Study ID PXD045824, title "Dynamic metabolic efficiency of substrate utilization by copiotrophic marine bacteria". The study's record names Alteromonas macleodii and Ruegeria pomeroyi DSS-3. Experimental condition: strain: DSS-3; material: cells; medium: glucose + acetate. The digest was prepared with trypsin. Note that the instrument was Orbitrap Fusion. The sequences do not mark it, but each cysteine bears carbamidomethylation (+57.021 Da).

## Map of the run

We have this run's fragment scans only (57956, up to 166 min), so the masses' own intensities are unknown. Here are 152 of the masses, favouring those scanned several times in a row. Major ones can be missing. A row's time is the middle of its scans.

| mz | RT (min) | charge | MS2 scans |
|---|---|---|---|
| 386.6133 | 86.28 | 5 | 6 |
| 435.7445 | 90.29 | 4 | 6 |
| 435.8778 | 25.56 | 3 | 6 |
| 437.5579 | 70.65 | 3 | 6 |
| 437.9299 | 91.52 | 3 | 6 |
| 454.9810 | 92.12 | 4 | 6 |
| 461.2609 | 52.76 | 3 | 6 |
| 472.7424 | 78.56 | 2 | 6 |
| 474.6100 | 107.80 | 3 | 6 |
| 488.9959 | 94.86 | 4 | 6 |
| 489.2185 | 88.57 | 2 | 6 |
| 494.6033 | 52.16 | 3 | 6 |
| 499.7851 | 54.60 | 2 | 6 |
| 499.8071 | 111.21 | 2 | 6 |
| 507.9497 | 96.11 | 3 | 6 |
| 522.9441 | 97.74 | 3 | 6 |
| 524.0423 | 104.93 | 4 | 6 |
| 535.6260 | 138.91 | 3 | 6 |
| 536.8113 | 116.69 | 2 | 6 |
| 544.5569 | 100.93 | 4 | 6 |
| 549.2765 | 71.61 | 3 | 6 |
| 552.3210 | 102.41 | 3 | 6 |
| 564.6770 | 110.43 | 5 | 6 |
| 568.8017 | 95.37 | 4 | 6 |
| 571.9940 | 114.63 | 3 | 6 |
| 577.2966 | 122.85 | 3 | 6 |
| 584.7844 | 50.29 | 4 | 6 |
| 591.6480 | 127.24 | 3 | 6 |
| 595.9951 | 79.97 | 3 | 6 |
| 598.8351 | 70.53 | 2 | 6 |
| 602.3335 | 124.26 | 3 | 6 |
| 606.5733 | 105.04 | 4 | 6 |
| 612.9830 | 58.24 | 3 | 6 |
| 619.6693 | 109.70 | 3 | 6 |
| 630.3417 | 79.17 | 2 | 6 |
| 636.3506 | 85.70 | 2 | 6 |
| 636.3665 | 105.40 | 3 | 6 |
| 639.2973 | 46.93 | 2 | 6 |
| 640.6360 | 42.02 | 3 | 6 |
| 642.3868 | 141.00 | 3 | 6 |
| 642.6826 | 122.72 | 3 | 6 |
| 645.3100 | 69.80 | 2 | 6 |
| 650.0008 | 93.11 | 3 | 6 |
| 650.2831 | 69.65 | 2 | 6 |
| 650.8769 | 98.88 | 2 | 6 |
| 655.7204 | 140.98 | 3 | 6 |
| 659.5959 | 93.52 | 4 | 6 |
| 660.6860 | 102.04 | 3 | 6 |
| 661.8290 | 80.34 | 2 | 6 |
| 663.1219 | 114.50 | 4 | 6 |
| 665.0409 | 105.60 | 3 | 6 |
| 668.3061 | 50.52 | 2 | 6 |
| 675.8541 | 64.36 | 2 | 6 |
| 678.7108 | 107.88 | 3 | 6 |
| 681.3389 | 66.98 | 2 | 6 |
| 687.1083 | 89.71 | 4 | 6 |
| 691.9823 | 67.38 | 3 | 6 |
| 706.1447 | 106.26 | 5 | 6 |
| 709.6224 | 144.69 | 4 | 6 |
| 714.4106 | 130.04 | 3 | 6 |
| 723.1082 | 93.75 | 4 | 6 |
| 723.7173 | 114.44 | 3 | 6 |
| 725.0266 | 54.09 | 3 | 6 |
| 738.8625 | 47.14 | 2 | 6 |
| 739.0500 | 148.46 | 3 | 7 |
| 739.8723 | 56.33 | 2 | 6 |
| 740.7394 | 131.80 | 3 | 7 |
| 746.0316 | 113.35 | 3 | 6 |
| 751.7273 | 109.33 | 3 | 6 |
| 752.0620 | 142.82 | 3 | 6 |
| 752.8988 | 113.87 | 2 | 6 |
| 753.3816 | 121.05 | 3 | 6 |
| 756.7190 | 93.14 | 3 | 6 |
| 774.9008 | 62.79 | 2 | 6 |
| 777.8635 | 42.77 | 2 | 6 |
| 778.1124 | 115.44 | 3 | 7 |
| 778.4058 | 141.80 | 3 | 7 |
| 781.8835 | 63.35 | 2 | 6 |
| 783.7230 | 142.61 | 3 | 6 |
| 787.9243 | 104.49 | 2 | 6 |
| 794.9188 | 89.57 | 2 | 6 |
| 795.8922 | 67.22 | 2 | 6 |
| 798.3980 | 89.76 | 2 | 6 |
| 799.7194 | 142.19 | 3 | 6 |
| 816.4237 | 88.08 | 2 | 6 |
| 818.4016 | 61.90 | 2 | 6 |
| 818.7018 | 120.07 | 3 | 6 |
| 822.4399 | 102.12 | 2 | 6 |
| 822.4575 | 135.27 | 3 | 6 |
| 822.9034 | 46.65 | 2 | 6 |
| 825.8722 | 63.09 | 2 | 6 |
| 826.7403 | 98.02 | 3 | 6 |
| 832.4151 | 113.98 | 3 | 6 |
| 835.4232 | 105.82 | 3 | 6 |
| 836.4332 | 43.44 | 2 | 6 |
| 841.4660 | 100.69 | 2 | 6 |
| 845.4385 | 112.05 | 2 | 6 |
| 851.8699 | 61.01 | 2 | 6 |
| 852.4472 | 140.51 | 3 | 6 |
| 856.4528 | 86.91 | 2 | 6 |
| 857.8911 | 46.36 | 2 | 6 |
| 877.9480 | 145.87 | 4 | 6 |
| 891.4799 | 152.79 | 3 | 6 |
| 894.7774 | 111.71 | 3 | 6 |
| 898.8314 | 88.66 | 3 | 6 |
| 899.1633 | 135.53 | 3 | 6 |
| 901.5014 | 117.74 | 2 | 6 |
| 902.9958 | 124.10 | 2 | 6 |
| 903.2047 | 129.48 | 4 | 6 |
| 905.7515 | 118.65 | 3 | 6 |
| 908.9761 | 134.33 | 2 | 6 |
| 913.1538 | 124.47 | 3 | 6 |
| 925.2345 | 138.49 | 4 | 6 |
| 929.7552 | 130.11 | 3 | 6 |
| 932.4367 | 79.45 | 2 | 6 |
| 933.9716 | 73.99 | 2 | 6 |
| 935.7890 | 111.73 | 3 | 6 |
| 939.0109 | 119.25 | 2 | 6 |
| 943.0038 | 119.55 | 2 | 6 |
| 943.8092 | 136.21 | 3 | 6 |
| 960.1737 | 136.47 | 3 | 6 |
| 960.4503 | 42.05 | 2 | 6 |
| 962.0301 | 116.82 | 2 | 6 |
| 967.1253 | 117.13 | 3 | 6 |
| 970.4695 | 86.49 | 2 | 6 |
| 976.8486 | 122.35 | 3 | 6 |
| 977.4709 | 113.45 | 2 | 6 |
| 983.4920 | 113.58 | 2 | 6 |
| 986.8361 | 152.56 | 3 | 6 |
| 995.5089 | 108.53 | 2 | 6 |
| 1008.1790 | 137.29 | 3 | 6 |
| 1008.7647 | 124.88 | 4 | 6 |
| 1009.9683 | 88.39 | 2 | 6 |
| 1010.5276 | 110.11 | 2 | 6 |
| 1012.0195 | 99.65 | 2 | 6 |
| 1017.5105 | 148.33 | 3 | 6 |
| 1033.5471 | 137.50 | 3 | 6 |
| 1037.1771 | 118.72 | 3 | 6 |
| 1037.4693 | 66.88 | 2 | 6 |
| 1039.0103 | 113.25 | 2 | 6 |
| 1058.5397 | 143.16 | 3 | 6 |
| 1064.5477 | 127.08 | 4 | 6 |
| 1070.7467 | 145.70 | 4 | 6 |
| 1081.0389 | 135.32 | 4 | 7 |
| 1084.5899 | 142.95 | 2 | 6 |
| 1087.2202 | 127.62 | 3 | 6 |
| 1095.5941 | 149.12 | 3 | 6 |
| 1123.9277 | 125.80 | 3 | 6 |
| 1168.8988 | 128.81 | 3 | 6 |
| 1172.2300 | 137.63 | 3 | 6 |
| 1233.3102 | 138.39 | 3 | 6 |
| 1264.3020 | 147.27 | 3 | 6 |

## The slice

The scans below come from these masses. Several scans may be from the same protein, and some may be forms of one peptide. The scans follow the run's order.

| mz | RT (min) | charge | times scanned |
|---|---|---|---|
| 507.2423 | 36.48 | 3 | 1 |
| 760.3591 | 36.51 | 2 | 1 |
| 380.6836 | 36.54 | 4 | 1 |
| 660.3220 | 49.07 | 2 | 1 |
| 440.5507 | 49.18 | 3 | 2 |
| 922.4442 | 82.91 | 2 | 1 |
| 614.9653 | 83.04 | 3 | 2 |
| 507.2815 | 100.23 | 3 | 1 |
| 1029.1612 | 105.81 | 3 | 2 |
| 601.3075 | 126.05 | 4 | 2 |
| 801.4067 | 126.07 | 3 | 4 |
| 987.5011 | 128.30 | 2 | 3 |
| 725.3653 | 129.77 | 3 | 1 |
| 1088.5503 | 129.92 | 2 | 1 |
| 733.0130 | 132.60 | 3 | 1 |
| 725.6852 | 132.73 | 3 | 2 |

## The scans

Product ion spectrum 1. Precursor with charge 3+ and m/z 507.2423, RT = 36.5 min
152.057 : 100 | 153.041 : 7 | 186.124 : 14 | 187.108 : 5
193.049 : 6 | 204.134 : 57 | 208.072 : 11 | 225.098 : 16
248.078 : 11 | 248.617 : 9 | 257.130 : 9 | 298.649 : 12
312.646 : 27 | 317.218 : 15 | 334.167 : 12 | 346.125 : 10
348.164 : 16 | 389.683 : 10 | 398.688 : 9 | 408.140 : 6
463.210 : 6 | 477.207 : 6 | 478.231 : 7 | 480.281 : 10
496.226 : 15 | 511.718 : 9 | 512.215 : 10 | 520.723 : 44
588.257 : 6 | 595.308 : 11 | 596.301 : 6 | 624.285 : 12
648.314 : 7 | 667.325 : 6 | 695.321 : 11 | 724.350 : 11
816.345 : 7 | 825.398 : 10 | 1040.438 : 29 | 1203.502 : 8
Rank 1: SHRDQATEDYIGK (secure)
From: 3'(2'),5'-bisphosphate nucleotidase CysQ (cysQ, Q5LWI1)
Ion assignments: {"204.13": "y2", "317.22": "y3", "480.28": "y4", "595.31": "y5", "724.35": "y6", "825.40": "y7", "648.31": "y11++", "478.23": "y12+++", "225.10": "b2", "496.23": "b4", "248.62": "b4++", "624.29": "b5", "312.65": "b5++", "695.32": "b6", "348.16": "b6++", "398.69": "b7++", "463.21": "b8++", "1040.44": "b9", "520.72": "b9++", "1203.50": "b10", "186.12": "y2-H2O", "187.11": "y2-NH3", "389.68": "b7-H2O++", "511.72": "b9-H2O++", "512.22": "b9-NH3++", "667.33": "a6", "346.13": "TED internal", "408.14": "EDY internal"}

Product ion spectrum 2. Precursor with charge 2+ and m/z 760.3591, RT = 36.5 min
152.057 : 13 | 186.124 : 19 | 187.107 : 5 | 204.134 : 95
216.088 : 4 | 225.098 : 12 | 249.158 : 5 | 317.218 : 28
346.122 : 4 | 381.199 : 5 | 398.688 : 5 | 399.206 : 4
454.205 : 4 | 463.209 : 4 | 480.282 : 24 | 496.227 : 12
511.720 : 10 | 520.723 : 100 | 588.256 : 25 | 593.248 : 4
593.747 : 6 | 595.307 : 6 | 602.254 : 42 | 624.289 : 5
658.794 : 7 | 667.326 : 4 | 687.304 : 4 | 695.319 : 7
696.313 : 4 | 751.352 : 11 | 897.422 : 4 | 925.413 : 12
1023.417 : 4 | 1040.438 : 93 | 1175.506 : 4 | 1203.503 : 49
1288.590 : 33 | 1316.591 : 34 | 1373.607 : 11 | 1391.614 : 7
Same neutral mass as scan 1, at another charge and at about the same time. Shared peaks include scan 1's b8++, b9, b9++, b10, y2, y3, y4 and y5.
Rank 1: SHRDQATEDYIGK (secure)
From: 3'(2'),5'-bisphosphate nucleotidase CysQ (cysQ, Q5LWI1)
Ion assignments: {"204.13": "y2", "317.22": "y3", "480.28": "y4", "595.31": "y5", "225.10": "b2", "381.20": "b3", "496.23": "b4", "624.29": "b5", "695.32": "b6", "398.69": "b7++", "925.41": "b8", "463.21": "b8++", "1040.44": "b9", "520.72": "b9++", "1203.50": "b10", "602.25": "b10++", "1316.59": "b11", "658.79": "b11++", "1373.61": "b12", "687.30": "b12++", "186.12": "y2-H2O", "187.11": "y2-NH3", "454.21": "b8-H2O++", "1023.42": "b9-NH3", "511.72": "b9-H2O++", "593.25": "b10-H2O++", "593.75": "b10-NH3++", "667.33": "a6", "897.42": "a8", "1175.51": "a10", "1288.59": "a11", "751.35": "p-H2O++", "346.12": "TED internal"}

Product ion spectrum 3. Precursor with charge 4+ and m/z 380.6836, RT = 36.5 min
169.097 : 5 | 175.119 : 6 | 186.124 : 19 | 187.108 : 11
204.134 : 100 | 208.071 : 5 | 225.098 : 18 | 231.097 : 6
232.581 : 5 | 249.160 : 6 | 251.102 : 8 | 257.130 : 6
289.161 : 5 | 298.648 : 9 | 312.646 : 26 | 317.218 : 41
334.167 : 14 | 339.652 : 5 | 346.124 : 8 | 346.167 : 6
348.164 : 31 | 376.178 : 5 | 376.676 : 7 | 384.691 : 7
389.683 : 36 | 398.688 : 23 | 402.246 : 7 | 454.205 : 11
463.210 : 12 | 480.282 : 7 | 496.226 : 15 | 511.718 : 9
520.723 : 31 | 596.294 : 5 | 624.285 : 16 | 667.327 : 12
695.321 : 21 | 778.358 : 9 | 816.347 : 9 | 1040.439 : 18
Same neutral mass as scan 1, at another charge and at about the same time. The peaks in common include scan 1's b6++, b7++, b8++, b9, b9++, y2, y3 and y4.
Rank 1: SHRDQATEDYIGK (secure)
From: 3'(2'),5'-bisphosphate nucleotidase CysQ (cysQ, Q5LWI1)
Ion assignments: {"204.13": "y2", "317.22": "y3", "480.28": "y4", "225.10": "b2", "496.23": "b4", "624.29": "b5", "312.65": "b5++", "695.32": "b6", "348.16": "b6++", "398.69": "b7++", "463.21": "b8++", "1040.44": "b9", "520.72": "b9++", "186.12": "y2-H2O", "187.11": "y2-NH3", "339.65": "b6-NH3++", "778.36": "b7-H2O", "389.68": "b7-H2O++", "454.21": "b8-H2O++", "511.72": "b9-H2O++", "596.29": "a5", "667.33": "a6", "376.18": "p-H2O++++", "231.10": "TE internal", "346.12": "TED internal"}

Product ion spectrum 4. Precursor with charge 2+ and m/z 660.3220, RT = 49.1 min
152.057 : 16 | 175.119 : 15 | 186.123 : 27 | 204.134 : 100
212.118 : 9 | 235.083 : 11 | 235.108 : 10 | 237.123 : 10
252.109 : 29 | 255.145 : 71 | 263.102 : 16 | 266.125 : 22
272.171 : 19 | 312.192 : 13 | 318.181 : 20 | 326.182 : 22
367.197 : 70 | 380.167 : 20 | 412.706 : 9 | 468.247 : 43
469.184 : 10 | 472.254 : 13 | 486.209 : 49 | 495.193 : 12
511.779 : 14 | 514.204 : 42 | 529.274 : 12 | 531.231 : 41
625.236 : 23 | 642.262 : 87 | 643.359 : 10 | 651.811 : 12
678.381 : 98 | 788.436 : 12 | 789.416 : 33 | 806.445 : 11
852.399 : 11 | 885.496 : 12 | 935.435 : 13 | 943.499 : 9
Rank 1: FDNHQPLTYGK (secure)
From: 3'(2'),5'-bisphosphate nucleotidase CysQ (cysQ, Q5LWI1)
Ion assignments: {"204.13": "y2", "367.20": "y3", "468.25": "y4", "678.38": "y6", "806.45": "y7", "943.50": "y8", "472.25": "y8++", "529.27": "y9++", "263.10": "b2", "514.20": "b4", "642.26": "b5", "852.40": "b7", "186.12": "y2-H2O", "788.44": "y7-H2O", "789.42": "y7-NH3", "625.24": "b5-NH3", "935.44": "b8-H2O", "235.11": "a2", "486.21": "a4", "651.81": "p-NH3++", "252.11": "NH internal", "266.13": "HQ internal", "312.19": "PLT internal", "380.17": "NHQ internal", "495.19": "DNHQ internal"}

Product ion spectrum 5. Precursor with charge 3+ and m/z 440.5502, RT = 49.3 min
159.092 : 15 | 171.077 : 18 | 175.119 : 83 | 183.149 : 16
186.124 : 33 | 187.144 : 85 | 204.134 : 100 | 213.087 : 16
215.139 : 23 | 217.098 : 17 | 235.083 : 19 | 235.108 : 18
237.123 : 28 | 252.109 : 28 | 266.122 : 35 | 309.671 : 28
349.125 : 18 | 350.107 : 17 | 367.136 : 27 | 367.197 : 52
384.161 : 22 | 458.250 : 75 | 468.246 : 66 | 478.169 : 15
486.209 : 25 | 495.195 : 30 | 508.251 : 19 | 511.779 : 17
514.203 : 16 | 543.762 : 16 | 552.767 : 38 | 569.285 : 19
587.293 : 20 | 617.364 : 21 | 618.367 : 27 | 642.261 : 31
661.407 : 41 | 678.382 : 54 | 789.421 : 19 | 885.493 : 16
Same neutral mass as scan 4, at another charge and at about the same time. Recurring here: scan 4's b4, b5, y2, y3, y4 and y6.
Rank 1: FDNHQPLTYGK (secure)
From: 3'(2'),5'-bisphosphate nucleotidase CysQ (cysQ, Q5LWI1)
Ion assignments: {"204.13": "y2", "367.20": "y3", "468.25": "y4", "678.38": "y6", "514.20": "b4", "642.26": "b5", "186.12": "y2-H2O", "789.42": "y7-NH3", "235.11": "a2", "486.21": "a4", "367.14": "DNH internal", "495.20": "DNHQ internal"}

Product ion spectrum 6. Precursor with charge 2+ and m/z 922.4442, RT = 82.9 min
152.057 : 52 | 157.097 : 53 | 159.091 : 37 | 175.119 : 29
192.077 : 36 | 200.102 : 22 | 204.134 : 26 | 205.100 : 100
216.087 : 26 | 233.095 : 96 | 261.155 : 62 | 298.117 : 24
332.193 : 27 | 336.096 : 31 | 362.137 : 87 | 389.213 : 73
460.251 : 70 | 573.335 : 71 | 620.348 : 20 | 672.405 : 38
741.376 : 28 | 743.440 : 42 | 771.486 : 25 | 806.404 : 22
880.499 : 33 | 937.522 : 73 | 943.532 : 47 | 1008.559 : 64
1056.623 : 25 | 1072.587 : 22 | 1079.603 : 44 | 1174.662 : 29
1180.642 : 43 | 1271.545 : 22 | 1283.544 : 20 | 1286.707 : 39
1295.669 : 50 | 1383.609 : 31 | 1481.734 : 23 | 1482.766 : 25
Rank 1: TMEWDTAAGHAVLAGAGGK selected as M+1 (secure)
From: 3'(2'),5'-bisphosphate nucleotidase CysQ (cysQ, Q5LWI1)
Ion assignments: {"204.13": "y2", "261.16": "y3", "332.19": "y4", "389.21": "y5", "460.25": "y6", "573.34": "y7", "672.41": "y8", "743.44": "y9", "880.50": "y10", "937.52": "y11", "1008.56": "y12", "1079.60": "y13", "1180.64": "y14", "1295.67": "y15", "741.38": "y16++", "233.10": "b2", "362.14": "b3", "205.10": "a2", "200.10": "AAG internal", "159.09": "imm(W)"}

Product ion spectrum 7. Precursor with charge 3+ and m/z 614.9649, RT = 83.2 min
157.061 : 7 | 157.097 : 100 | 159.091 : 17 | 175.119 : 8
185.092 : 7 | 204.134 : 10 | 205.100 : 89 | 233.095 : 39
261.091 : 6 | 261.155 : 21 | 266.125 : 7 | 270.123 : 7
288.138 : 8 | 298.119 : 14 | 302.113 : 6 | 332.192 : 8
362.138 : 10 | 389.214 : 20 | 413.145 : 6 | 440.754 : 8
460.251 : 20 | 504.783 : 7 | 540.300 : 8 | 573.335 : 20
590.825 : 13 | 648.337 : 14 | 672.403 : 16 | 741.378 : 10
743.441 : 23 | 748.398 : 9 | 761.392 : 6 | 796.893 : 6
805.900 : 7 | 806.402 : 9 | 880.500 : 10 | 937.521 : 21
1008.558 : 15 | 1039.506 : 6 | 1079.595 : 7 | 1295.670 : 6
Rank 1: TMEWDTAAGHAVLAGAGGK (secure)
From: 3'(2'),5'-bisphosphate nucleotidase CysQ (cysQ, Q5LWI1)
Ion assignments: {"204.13": "y2", "261.16": "y3", "332.19": "y4", "389.21": "y5", "460.25": "y6", "573.34": "y7", "672.40": "y8", "743.44": "y9", "880.50": "y10", "440.75": "y10++", "937.52": "y11", "1008.56": "y12", "504.78": "y12++", "1079.60": "y13", "540.30": "y13++", "590.83": "y14++", "1295.67": "y15", "648.34": "y15++", "741.38": "y16++", "805.90": "y17++", "233.10": "b2", "362.14": "b3", "796.89": "y17-H2O++", "205.10": "a2", "261.09": "ME internal", "266.13": "AGH internal", "302.11": "WD internal", "159.09": "imm(W)", "806.40": "y17++ isotope"}

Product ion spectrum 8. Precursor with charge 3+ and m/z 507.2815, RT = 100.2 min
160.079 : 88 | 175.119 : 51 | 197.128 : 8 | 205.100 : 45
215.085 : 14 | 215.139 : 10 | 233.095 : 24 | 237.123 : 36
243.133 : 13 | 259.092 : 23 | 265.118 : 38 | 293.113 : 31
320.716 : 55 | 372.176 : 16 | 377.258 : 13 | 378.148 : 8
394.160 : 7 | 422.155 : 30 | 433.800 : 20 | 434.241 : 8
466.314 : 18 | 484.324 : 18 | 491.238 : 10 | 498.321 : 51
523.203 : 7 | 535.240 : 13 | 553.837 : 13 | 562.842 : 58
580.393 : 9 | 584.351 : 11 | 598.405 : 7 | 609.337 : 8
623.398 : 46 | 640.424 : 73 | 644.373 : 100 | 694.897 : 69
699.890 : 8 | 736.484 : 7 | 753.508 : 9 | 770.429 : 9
Rank 1: MTYEELIPVIRR (secure)
From: 3'(2'),5'-bisphosphate nucleotidase CysQ (cysQ, Q5LWI1)
Ion assignments: {"175.12": "y1", "640.42": "y5", "320.72": "y5++", "753.51": "y6", "377.26": "y6++", "433.80": "y7++", "498.32": "y8++", "562.84": "y9++", "644.37": "y10++", "694.90": "y11++", "233.10": "b2", "623.40": "y5-NH3", "736.48": "y6-NH3", "553.84": "y9-H2O++", "215.09": "b2-H2O", "378.15": "b3-H2O", "205.10": "a2", "197.13": "PV internal", "215.14": "EL-CO internal", "237.12": "TY-CO internal", "243.13": "EL internal", "259.09": "EE internal", "265.12": "TY internal", "293.11": "YE internal", "372.18": "EEL internal", "394.16": "TYE internal", "422.16": "YEE internal", "466.31": "PVIR internal", "523.20": "TYEE internal", "535.24": "YEEL internal"}

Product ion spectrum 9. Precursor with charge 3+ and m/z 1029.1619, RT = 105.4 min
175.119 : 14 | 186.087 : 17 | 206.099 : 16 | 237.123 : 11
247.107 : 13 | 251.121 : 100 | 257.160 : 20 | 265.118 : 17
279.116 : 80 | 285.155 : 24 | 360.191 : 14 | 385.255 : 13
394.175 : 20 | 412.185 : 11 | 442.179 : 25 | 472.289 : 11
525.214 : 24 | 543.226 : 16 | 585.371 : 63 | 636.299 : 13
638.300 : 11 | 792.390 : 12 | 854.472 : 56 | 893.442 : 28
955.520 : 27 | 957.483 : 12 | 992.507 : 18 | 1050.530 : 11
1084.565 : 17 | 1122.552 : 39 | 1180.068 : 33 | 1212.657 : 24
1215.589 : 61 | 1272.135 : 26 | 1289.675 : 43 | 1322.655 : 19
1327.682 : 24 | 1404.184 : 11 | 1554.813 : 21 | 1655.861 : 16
Rank 1: MFYTLADGSSVEETGGLDKETPGDLSPIR (secure)
From: 3'(2'),5'-bisphosphate nucleotidase CysQ (cysQ, Q5LWI1)
Ion assignments: {"175.12": "y1", "385.26": "y3", "472.29": "y4", "585.37": "y5", "854.47": "y8", "955.52": "y9", "1084.57": "y10", "1212.66": "y11", "1327.68": "y12", "1554.81": "y15", "1655.86": "y16", "957.48": "y18++", "1050.53": "y20++", "1122.55": "y22++", "1180.07": "y23++", "1215.59": "y24++", "1272.14": "y25++", "1322.66": "y26++", "1404.18": "y27++", "279.12": "b2", "442.18": "b3", "543.23": "b4", "525.21": "b4-H2O", "638.30": "b5-H2O", "251.12": "a2", "237.12": "YT-CO internal", "247.11": "YT-H2O internal", "265.12": "YT internal", "394.18": "FYT-H2O internal", "412.19": "FYT internal"}
Likely also present: GGAVLTGGKPHALGGTFFEPTVVTGVTQEMK, charge 3, m/z 1029.54; its peaks: b3 186.09, b4 285.16, y5 636.30, y7 792.39, y8 893.44, y9 992.51, y12 1289.68

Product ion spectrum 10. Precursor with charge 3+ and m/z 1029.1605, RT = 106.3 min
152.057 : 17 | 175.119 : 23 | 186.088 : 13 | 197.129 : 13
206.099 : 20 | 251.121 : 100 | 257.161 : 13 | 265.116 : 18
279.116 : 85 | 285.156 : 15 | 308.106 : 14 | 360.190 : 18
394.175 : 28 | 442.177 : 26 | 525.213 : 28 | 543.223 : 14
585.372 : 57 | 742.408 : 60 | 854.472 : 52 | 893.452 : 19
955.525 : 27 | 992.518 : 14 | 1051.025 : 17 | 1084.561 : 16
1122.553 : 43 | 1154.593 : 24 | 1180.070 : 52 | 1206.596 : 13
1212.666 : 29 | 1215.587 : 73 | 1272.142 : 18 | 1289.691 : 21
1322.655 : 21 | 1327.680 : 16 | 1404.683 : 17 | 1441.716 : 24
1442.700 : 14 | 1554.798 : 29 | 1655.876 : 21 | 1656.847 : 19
Same precursor as scan 9. Recurring here: that scan's y12, y15, y16, y22++, y23++, y24++, y25++ and y26++.
Rank 1: MFYTLADGSSVEETGGLDKETPGDLSPIR (secure)
From: 3'(2'),5'-bisphosphate nucleotidase CysQ (cysQ, Q5LWI1)
Ion assignments: {"175.12": "y1", "585.37": "y5", "854.47": "y8", "955.53": "y9", "1084.56": "y10", "1212.67": "y11", "1327.68": "y12", "1554.80": "y15", "1655.88": "y16", "1122.55": "y22++", "1180.07": "y23++", "1215.59": "y24++", "1272.14": "y25++", "1322.66": "y26++", "279.12": "b2", "442.18": "b3", "543.22": "b4", "1206.60": "y24-H2O++", "525.21": "b4-H2O", "251.12": "a2", "265.12": "YT internal"}

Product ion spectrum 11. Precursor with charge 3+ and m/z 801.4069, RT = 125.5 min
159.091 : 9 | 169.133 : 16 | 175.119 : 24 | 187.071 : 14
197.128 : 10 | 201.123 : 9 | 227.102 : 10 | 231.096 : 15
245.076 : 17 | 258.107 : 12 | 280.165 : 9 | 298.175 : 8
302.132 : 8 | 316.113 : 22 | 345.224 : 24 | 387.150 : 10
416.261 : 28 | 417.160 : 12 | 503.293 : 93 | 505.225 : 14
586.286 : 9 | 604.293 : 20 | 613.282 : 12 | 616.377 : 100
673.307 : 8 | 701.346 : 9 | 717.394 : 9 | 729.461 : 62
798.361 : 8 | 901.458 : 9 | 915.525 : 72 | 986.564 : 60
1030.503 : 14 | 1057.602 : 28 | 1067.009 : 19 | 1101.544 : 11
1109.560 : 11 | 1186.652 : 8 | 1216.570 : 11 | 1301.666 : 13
Rank 1: VKSDSSPVTEADEAADALISAGLR (secure)
From: 3'(2'),5'-bisphosphate nucleotidase CysQ (cysQ, Q5LWI1)
Ion assignments: {"175.12": "y1", "345.22": "y3", "416.26": "y4", "503.29": "y5", "616.38": "y6", "729.46": "y7", "915.53": "y9", "986.56": "y10", "1057.60": "y11", "1186.65": "y12", "1301.67": "y13", "604.29": "b6", "701.35": "b7", "901.46": "b9", "1030.50": "b10", "1101.54": "b11", "1216.57": "b12", "673.31": "b13++", "298.18": "b3-NH3", "586.29": "b6-H2O", "169.13": "PV-CO internal", "187.07": "AD internal", "197.13": "PV internal", "201.12": "VT internal", "231.10": "TE internal", "245.08": "DE internal", "258.11": "AAD internal", "302.13": "TEA internal", "316.11": "EAD internal", "387.15": "DSSP internal", "417.16": "TEAD internal", "613.28": "PVTEAD internal"}

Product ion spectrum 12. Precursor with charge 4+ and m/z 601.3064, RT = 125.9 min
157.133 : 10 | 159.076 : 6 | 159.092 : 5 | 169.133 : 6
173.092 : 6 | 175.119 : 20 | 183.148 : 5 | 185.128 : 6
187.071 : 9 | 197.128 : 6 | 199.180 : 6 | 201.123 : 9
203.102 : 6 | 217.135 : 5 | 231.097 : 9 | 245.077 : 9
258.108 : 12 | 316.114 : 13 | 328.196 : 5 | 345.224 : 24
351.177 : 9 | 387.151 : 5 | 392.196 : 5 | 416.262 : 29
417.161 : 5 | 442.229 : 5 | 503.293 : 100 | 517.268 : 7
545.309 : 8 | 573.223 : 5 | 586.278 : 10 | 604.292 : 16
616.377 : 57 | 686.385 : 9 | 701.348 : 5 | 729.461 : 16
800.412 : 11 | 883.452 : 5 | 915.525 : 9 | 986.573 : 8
The same neutral mass as scan 11, in a different charge state and at about the same time. Recurring here: that scan's b7, y1, y3, y4, y5, y6, y7 and y9.
Rank 1: VKSDSSPVTEADEAADALISAGLR (secure)
From: 3'(2'),5'-bisphosphate nucleotidase CysQ (cysQ, Q5LWI1)
Ion assignments: {"175.12": "y1", "345.22": "y3", "416.26": "y4", "503.29": "y5", "616.38": "y6", "729.46": "y7", "915.53": "y9", "604.29": "b6", "701.35": "b7", "351.18": "b7++", "800.41": "b8", "328.20": "y3-NH3", "586.28": "b6-H2O", "392.20": "b8-NH3++", "883.45": "b9-H2O", "442.23": "b9-H2O++", "157.13": "AL-CO internal", "159.08": "SA internal", "169.13": "PV-CO internal", "185.13": "AL internal", "187.07": "AD internal", "197.13": "PV internal", "201.12": "VT internal", "203.10": "TE-CO internal", "231.10": "TE internal", "245.08": "DE internal", "258.11": "AAD internal", "316.11": "EAD internal", "387.15": "DSSP internal", "417.16": "TEAD internal"}

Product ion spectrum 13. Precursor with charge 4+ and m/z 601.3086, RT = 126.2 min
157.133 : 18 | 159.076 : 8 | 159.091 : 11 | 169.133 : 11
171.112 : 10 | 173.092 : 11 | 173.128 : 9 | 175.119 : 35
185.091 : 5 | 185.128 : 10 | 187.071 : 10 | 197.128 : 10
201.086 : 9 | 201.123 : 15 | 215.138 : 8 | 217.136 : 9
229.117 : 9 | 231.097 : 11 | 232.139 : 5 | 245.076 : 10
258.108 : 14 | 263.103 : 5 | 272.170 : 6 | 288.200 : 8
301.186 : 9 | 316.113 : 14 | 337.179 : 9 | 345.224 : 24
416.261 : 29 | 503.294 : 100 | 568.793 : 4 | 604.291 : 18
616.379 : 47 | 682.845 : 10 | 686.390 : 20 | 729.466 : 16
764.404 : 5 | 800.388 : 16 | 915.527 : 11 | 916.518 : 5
Same neutral mass as scan 11, in a different charge state. The peaks in common include scan 11's b6, y1, y3, y4, y5, y6, y7 and y9.
Rank 1: VKSDSSPVTEADEAADALISAGLR (probable)
From: 3'(2'),5'-bisphosphate nucleotidase CysQ (cysQ, Q5LWI1)
Ion assignments: {"175.12": "y1", "288.20": "y2", "345.22": "y3", "416.26": "y4", "503.29": "y5", "616.38": "y6", "729.47": "y7", "915.53": "y9", "604.29": "b6", "157.13": "AL-CO internal", "159.08": "SA internal", "169.13": "PV-CO internal", "171.11": "GL internal", "173.09": "EA-CO internal", "173.13": "VT-CO internal", "185.09": "SP internal", "185.13": "AL internal", "187.07": "AD internal", "197.13": "PV internal", "201.09": "EA internal", "201.12": "VT internal", "231.10": "TE internal", "245.08": "DE internal", "258.11": "AAD internal", "316.11": "EAD internal"}

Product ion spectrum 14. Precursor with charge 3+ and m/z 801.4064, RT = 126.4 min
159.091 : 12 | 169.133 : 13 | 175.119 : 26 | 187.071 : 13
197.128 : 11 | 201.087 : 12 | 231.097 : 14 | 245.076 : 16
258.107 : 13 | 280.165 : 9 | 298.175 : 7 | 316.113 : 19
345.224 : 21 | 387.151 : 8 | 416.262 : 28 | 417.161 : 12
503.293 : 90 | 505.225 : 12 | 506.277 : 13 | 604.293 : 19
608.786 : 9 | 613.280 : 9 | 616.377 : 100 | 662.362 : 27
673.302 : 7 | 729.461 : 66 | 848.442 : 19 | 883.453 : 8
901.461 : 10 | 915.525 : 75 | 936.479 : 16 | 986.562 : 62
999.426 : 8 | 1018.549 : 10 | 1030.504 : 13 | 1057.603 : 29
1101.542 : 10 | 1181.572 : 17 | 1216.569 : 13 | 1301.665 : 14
Same neutral mass as scan 12, in a different charge state and at about the same time. The peaks in common include that scan's b6, y1, y3, y4, y5, y6, y7 and y9.
Rank 1: VKSDSSPVTEADEAADALISAGLR (secure)
From: 3'(2'),5'-bisphosphate nucleotidase CysQ (cysQ, Q5LWI1)
Ion assignments: {"175.12": "y1", "345.22": "y3", "416.26": "y4", "503.29": "y5", "616.38": "y6", "729.46": "y7", "915.53": "y9", "986.56": "y10", "1057.60": "y11", "1301.67": "y13", "604.29": "b6", "901.46": "b9", "1030.50": "b10", "1101.54": "b11", "1216.57": "b12", "608.79": "b12++", "673.30": "b13++", "298.18": "b3-NH3", "883.45": "b9-H2O", "169.13": "PV-CO internal", "187.07": "AD internal", "197.13": "PV internal", "201.09": "EA internal", "231.10": "TE internal", "245.08": "DE internal", "258.11": "AAD internal", "316.11": "EAD internal", "387.15": "DSSP internal", "417.16": "TEAD internal", "613.28": "PVTEAD internal"}

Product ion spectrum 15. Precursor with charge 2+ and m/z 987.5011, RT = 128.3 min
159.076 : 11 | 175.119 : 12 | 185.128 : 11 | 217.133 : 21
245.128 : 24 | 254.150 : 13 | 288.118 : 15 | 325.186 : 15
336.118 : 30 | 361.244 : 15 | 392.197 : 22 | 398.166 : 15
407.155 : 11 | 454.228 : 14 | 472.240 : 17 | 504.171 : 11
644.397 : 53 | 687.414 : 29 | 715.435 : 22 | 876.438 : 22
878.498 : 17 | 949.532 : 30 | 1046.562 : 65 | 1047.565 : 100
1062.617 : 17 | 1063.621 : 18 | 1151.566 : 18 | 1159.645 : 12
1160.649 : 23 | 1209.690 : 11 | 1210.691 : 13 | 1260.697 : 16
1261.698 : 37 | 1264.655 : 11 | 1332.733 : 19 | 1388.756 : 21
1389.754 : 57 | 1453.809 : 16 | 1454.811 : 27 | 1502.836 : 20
Rank 1: DGYANPFFIAYAPSVTLK (secure)
From: 3'(2'),5'-bisphosphate nucleotidase CysQ (cysQ, Q5LWI1)
Ion assignments: {"361.24": "y3", "644.40": "y6", "715.44": "y7", "878.50": "y8", "949.53": "y9", "1062.62": "y10", "1209.69": "y11", "1453.81": "y13", "336.12": "b3", "407.16": "b4", "504.17": "b5-NH3", "392.20": "PFF internal", "1063.62": "y10 isotope", "1210.69": "y11 isotope", "1454.81": "y13 isotope"}
Likely also present: ALSAELGATLPFDSLAQLR, charge 2, m/z 987.04; its peaks: y1 175.12, b2 185.13, b5 472.24, y6 687.41, y9 1046.56, y10 1159.65, y11 1260.70, y13 1388.76

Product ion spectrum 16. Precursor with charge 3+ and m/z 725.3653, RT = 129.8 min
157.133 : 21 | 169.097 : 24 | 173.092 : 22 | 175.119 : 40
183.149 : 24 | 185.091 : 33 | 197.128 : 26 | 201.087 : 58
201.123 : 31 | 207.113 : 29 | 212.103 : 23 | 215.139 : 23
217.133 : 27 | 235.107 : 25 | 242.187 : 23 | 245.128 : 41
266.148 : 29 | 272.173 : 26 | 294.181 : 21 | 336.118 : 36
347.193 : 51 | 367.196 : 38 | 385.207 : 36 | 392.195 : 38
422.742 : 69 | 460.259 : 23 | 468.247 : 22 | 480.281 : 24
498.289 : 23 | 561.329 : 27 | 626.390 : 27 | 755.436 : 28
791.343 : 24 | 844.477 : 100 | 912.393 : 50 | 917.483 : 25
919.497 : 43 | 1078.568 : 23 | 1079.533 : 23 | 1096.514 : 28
Relative to scan 15, this peptide measures about 200.09 Da heavier. Recurring here: that scan's b3. Shifted by that mass: scan 15's y3 to 561.33 (y5 here), y6 to 844.48 (y8 here), y8 to 1078.57 (y10 here).
Rank 1: DGYANPFFIAYAPSVTLKEA (probable)
From: 3'(2'),5'-bisphosphate nucleotidase CysQ (cysQ, Q5LWI1)
Ion assignments: {"347.19": "y3", "561.33": "y5", "844.48": "y8", "422.74": "y8++", "1078.57": "y10", "336.12": "b3", "912.39": "b8", "1096.51": "b10", "201.09": "y2-H2O", "385.21": "PSVT internal", "392.20": "PFF internal", "498.29": "PSVTL internal", "626.39": "PSVTLK internal"}

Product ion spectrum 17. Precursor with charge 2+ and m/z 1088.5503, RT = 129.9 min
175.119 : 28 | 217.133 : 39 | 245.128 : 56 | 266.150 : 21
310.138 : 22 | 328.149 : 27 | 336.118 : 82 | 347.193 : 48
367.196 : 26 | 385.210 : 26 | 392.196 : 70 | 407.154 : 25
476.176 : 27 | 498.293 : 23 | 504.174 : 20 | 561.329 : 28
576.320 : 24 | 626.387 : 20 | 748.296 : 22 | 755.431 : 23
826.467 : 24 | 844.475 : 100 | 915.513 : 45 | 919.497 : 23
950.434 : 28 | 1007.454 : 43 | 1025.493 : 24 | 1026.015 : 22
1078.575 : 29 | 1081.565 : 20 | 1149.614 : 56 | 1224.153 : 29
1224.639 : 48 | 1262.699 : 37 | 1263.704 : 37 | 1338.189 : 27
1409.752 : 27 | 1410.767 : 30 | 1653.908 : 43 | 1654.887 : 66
Rank 1: DGYANPFFIAYAPSVTLKEA selected as M+2 (secure)
From: 3'(2'),5'-bisphosphate nucleotidase CysQ (cysQ, Q5LWI1)
Ion assignments: {"347.19": "y3", "561.33": "y5", "844.48": "y8", "915.51": "y9", "1078.58": "y10", "1149.61": "y11", "1262.70": "y12", "1409.75": "y13", "336.12": "b3", "407.15": "b4", "826.47": "y8-H2O", "504.17": "b5-NH3", "748.30": "b7-NH3", "1007.45": "b9-H2O", "217.13": "PF-CO internal", "245.13": "PF internal", "385.21": "PSVT internal", "392.20": "PFF internal", "498.29": "PSVTL internal", "576.32": "PFFIA internal", "626.39": "PSVTLK internal", "1263.70": "y12 isotope", "1410.77": "y13 isotope"}

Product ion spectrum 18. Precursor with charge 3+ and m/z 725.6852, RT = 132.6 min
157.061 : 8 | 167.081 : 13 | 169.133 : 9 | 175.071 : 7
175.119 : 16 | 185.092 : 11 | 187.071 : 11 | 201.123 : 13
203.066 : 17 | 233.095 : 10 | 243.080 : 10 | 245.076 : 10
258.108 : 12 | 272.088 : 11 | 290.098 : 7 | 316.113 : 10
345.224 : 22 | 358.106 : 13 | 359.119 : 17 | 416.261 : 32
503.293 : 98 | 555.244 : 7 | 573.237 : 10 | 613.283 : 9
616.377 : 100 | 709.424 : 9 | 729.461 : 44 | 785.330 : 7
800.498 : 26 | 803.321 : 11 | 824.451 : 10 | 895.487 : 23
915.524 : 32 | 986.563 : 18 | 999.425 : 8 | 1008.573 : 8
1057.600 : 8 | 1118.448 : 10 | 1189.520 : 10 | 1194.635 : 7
Compared with scan 12, the neutral mass is about 227.16 Da lighter. Shared peaks include scan 12's y1, y3, y4, y5, y6, y7 and y9.
Rank 1: SDSSPVTEADEAADALISAGLR (secure)
From: 3'(2'),5'-bisphosphate nucleotidase CysQ (cysQ, Q5LWI1)
Ion assignments: {"175.12": "y1", "345.22": "y3", "416.26": "y4", "503.29": "y5", "616.38": "y6", "729.46": "y7", "800.50": "y8", "915.52": "y9", "986.56": "y10", "1057.60": "y11", "203.07": "b2", "290.10": "b3", "1118.45": "b11", "272.09": "b3-H2O", "359.12": "b4-H2O", "555.24": "b6-H2O", "785.33": "b8-H2O", "175.07": "a2", "167.08": "SP-H2O internal", "185.09": "SP internal", "187.07": "AD internal", "201.12": "VT internal", "245.08": "DE internal", "258.11": "AAD internal", "316.11": "EAD internal", "613.28": "PVTEAD internal"}
Likely also present: EMDLFSNLRPAQCFDALADFSSLKK, charge 4, m/z 726.61; its peaks: y6 709.42, y7 824.45, y8 895.49, y9 1008.57, y11 1194.64

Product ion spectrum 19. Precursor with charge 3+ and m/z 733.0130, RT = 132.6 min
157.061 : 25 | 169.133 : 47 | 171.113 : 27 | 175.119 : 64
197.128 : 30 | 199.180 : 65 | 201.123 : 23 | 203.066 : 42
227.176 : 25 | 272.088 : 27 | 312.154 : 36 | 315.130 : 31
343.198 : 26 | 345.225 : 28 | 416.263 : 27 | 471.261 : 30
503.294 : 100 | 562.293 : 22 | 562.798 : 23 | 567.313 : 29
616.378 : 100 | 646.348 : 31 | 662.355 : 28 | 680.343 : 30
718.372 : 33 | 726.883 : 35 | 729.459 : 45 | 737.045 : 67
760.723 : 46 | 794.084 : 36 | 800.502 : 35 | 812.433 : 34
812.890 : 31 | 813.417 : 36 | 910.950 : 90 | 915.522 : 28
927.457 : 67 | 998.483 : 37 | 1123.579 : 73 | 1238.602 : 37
Relative to scan 18, this peptide measures about 21.98 Da heavier. Shared peaks include that scan's y1, y3, y4, y5, y6, y7, y8 and y9.
Rank 1: SDSSPVTEADEAADALISAGLR with a sodium ion in place of a proton (+21.982 Da); the site is not settled (probable)
From: 3'(2'),5'-bisphosphate nucleotidase CysQ (cysQ, Q5LWI1)
Ion assignments: {"175.12": "y1", "345.23": "y3", "416.26": "y4", "503.29": "y5", "616.38": "y6", "729.46": "y7", "800.50": "y8", "915.52": "y9", "812.89": "y16++", "910.95": "y18++", "203.07": "b2", "272.09": "b3-H2O"}

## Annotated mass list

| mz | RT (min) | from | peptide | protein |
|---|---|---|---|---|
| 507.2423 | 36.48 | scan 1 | SHRDQATEDYIGK | cysQ |
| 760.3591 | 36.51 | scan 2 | SHRDQATEDYIGK | cysQ |
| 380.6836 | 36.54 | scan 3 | SHRDQATEDYIGK | cysQ |
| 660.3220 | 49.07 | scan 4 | FDNHQPLTYGK | cysQ |
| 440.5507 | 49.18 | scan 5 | FDNHQPLTYGK | cysQ |
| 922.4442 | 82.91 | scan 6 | TMEWDTAAGHAVLAGAGGK selected as M+1 | cysQ |
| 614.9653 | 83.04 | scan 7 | TMEWDTAAGHAVLAGAGGK | cysQ |
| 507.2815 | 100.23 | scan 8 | MTYEELIPVIRR | cysQ |
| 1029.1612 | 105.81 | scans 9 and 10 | MFYTLADGSSVEETGGLDKETPGDLSPIR | cysQ |
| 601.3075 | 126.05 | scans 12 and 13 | VKSDSSPVTEADEAADALISAGLR | cysQ |
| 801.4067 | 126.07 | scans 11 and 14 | VKSDSSPVTEADEAADALISAGLR | cysQ |
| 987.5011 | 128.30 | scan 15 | DGYANPFFIAYAPSVTLK | cysQ |
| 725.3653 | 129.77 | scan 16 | DGYANPFFIAYAPSVTLKEA | cysQ |
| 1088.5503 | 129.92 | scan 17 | DGYANPFFIAYAPSVTLKEA selected as M+2 | cysQ |
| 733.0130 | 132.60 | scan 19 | SDSSPVTEADEAADALISAGLR, carrying a sodium ion in place of a proton (+21.982 Da) at an undetermined site | cysQ |
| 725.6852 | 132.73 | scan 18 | SDSSPVTEADEAADALISAGLR | cysQ |

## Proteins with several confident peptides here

- Scans 1, 2, 3, 4, 5, 6, 7, 8, 9, 10, 11, 12, 13, 14, 15, 16, 17, 18 and 19: 9 peptides of 3'(2'),5'-bisphosphate nucleotidase CysQ (cysQ, Q5LWI1). These scans cover residues 1-12, 34-57, 125-153, 169-181, 213-231 and 235-265 of its 265 residues.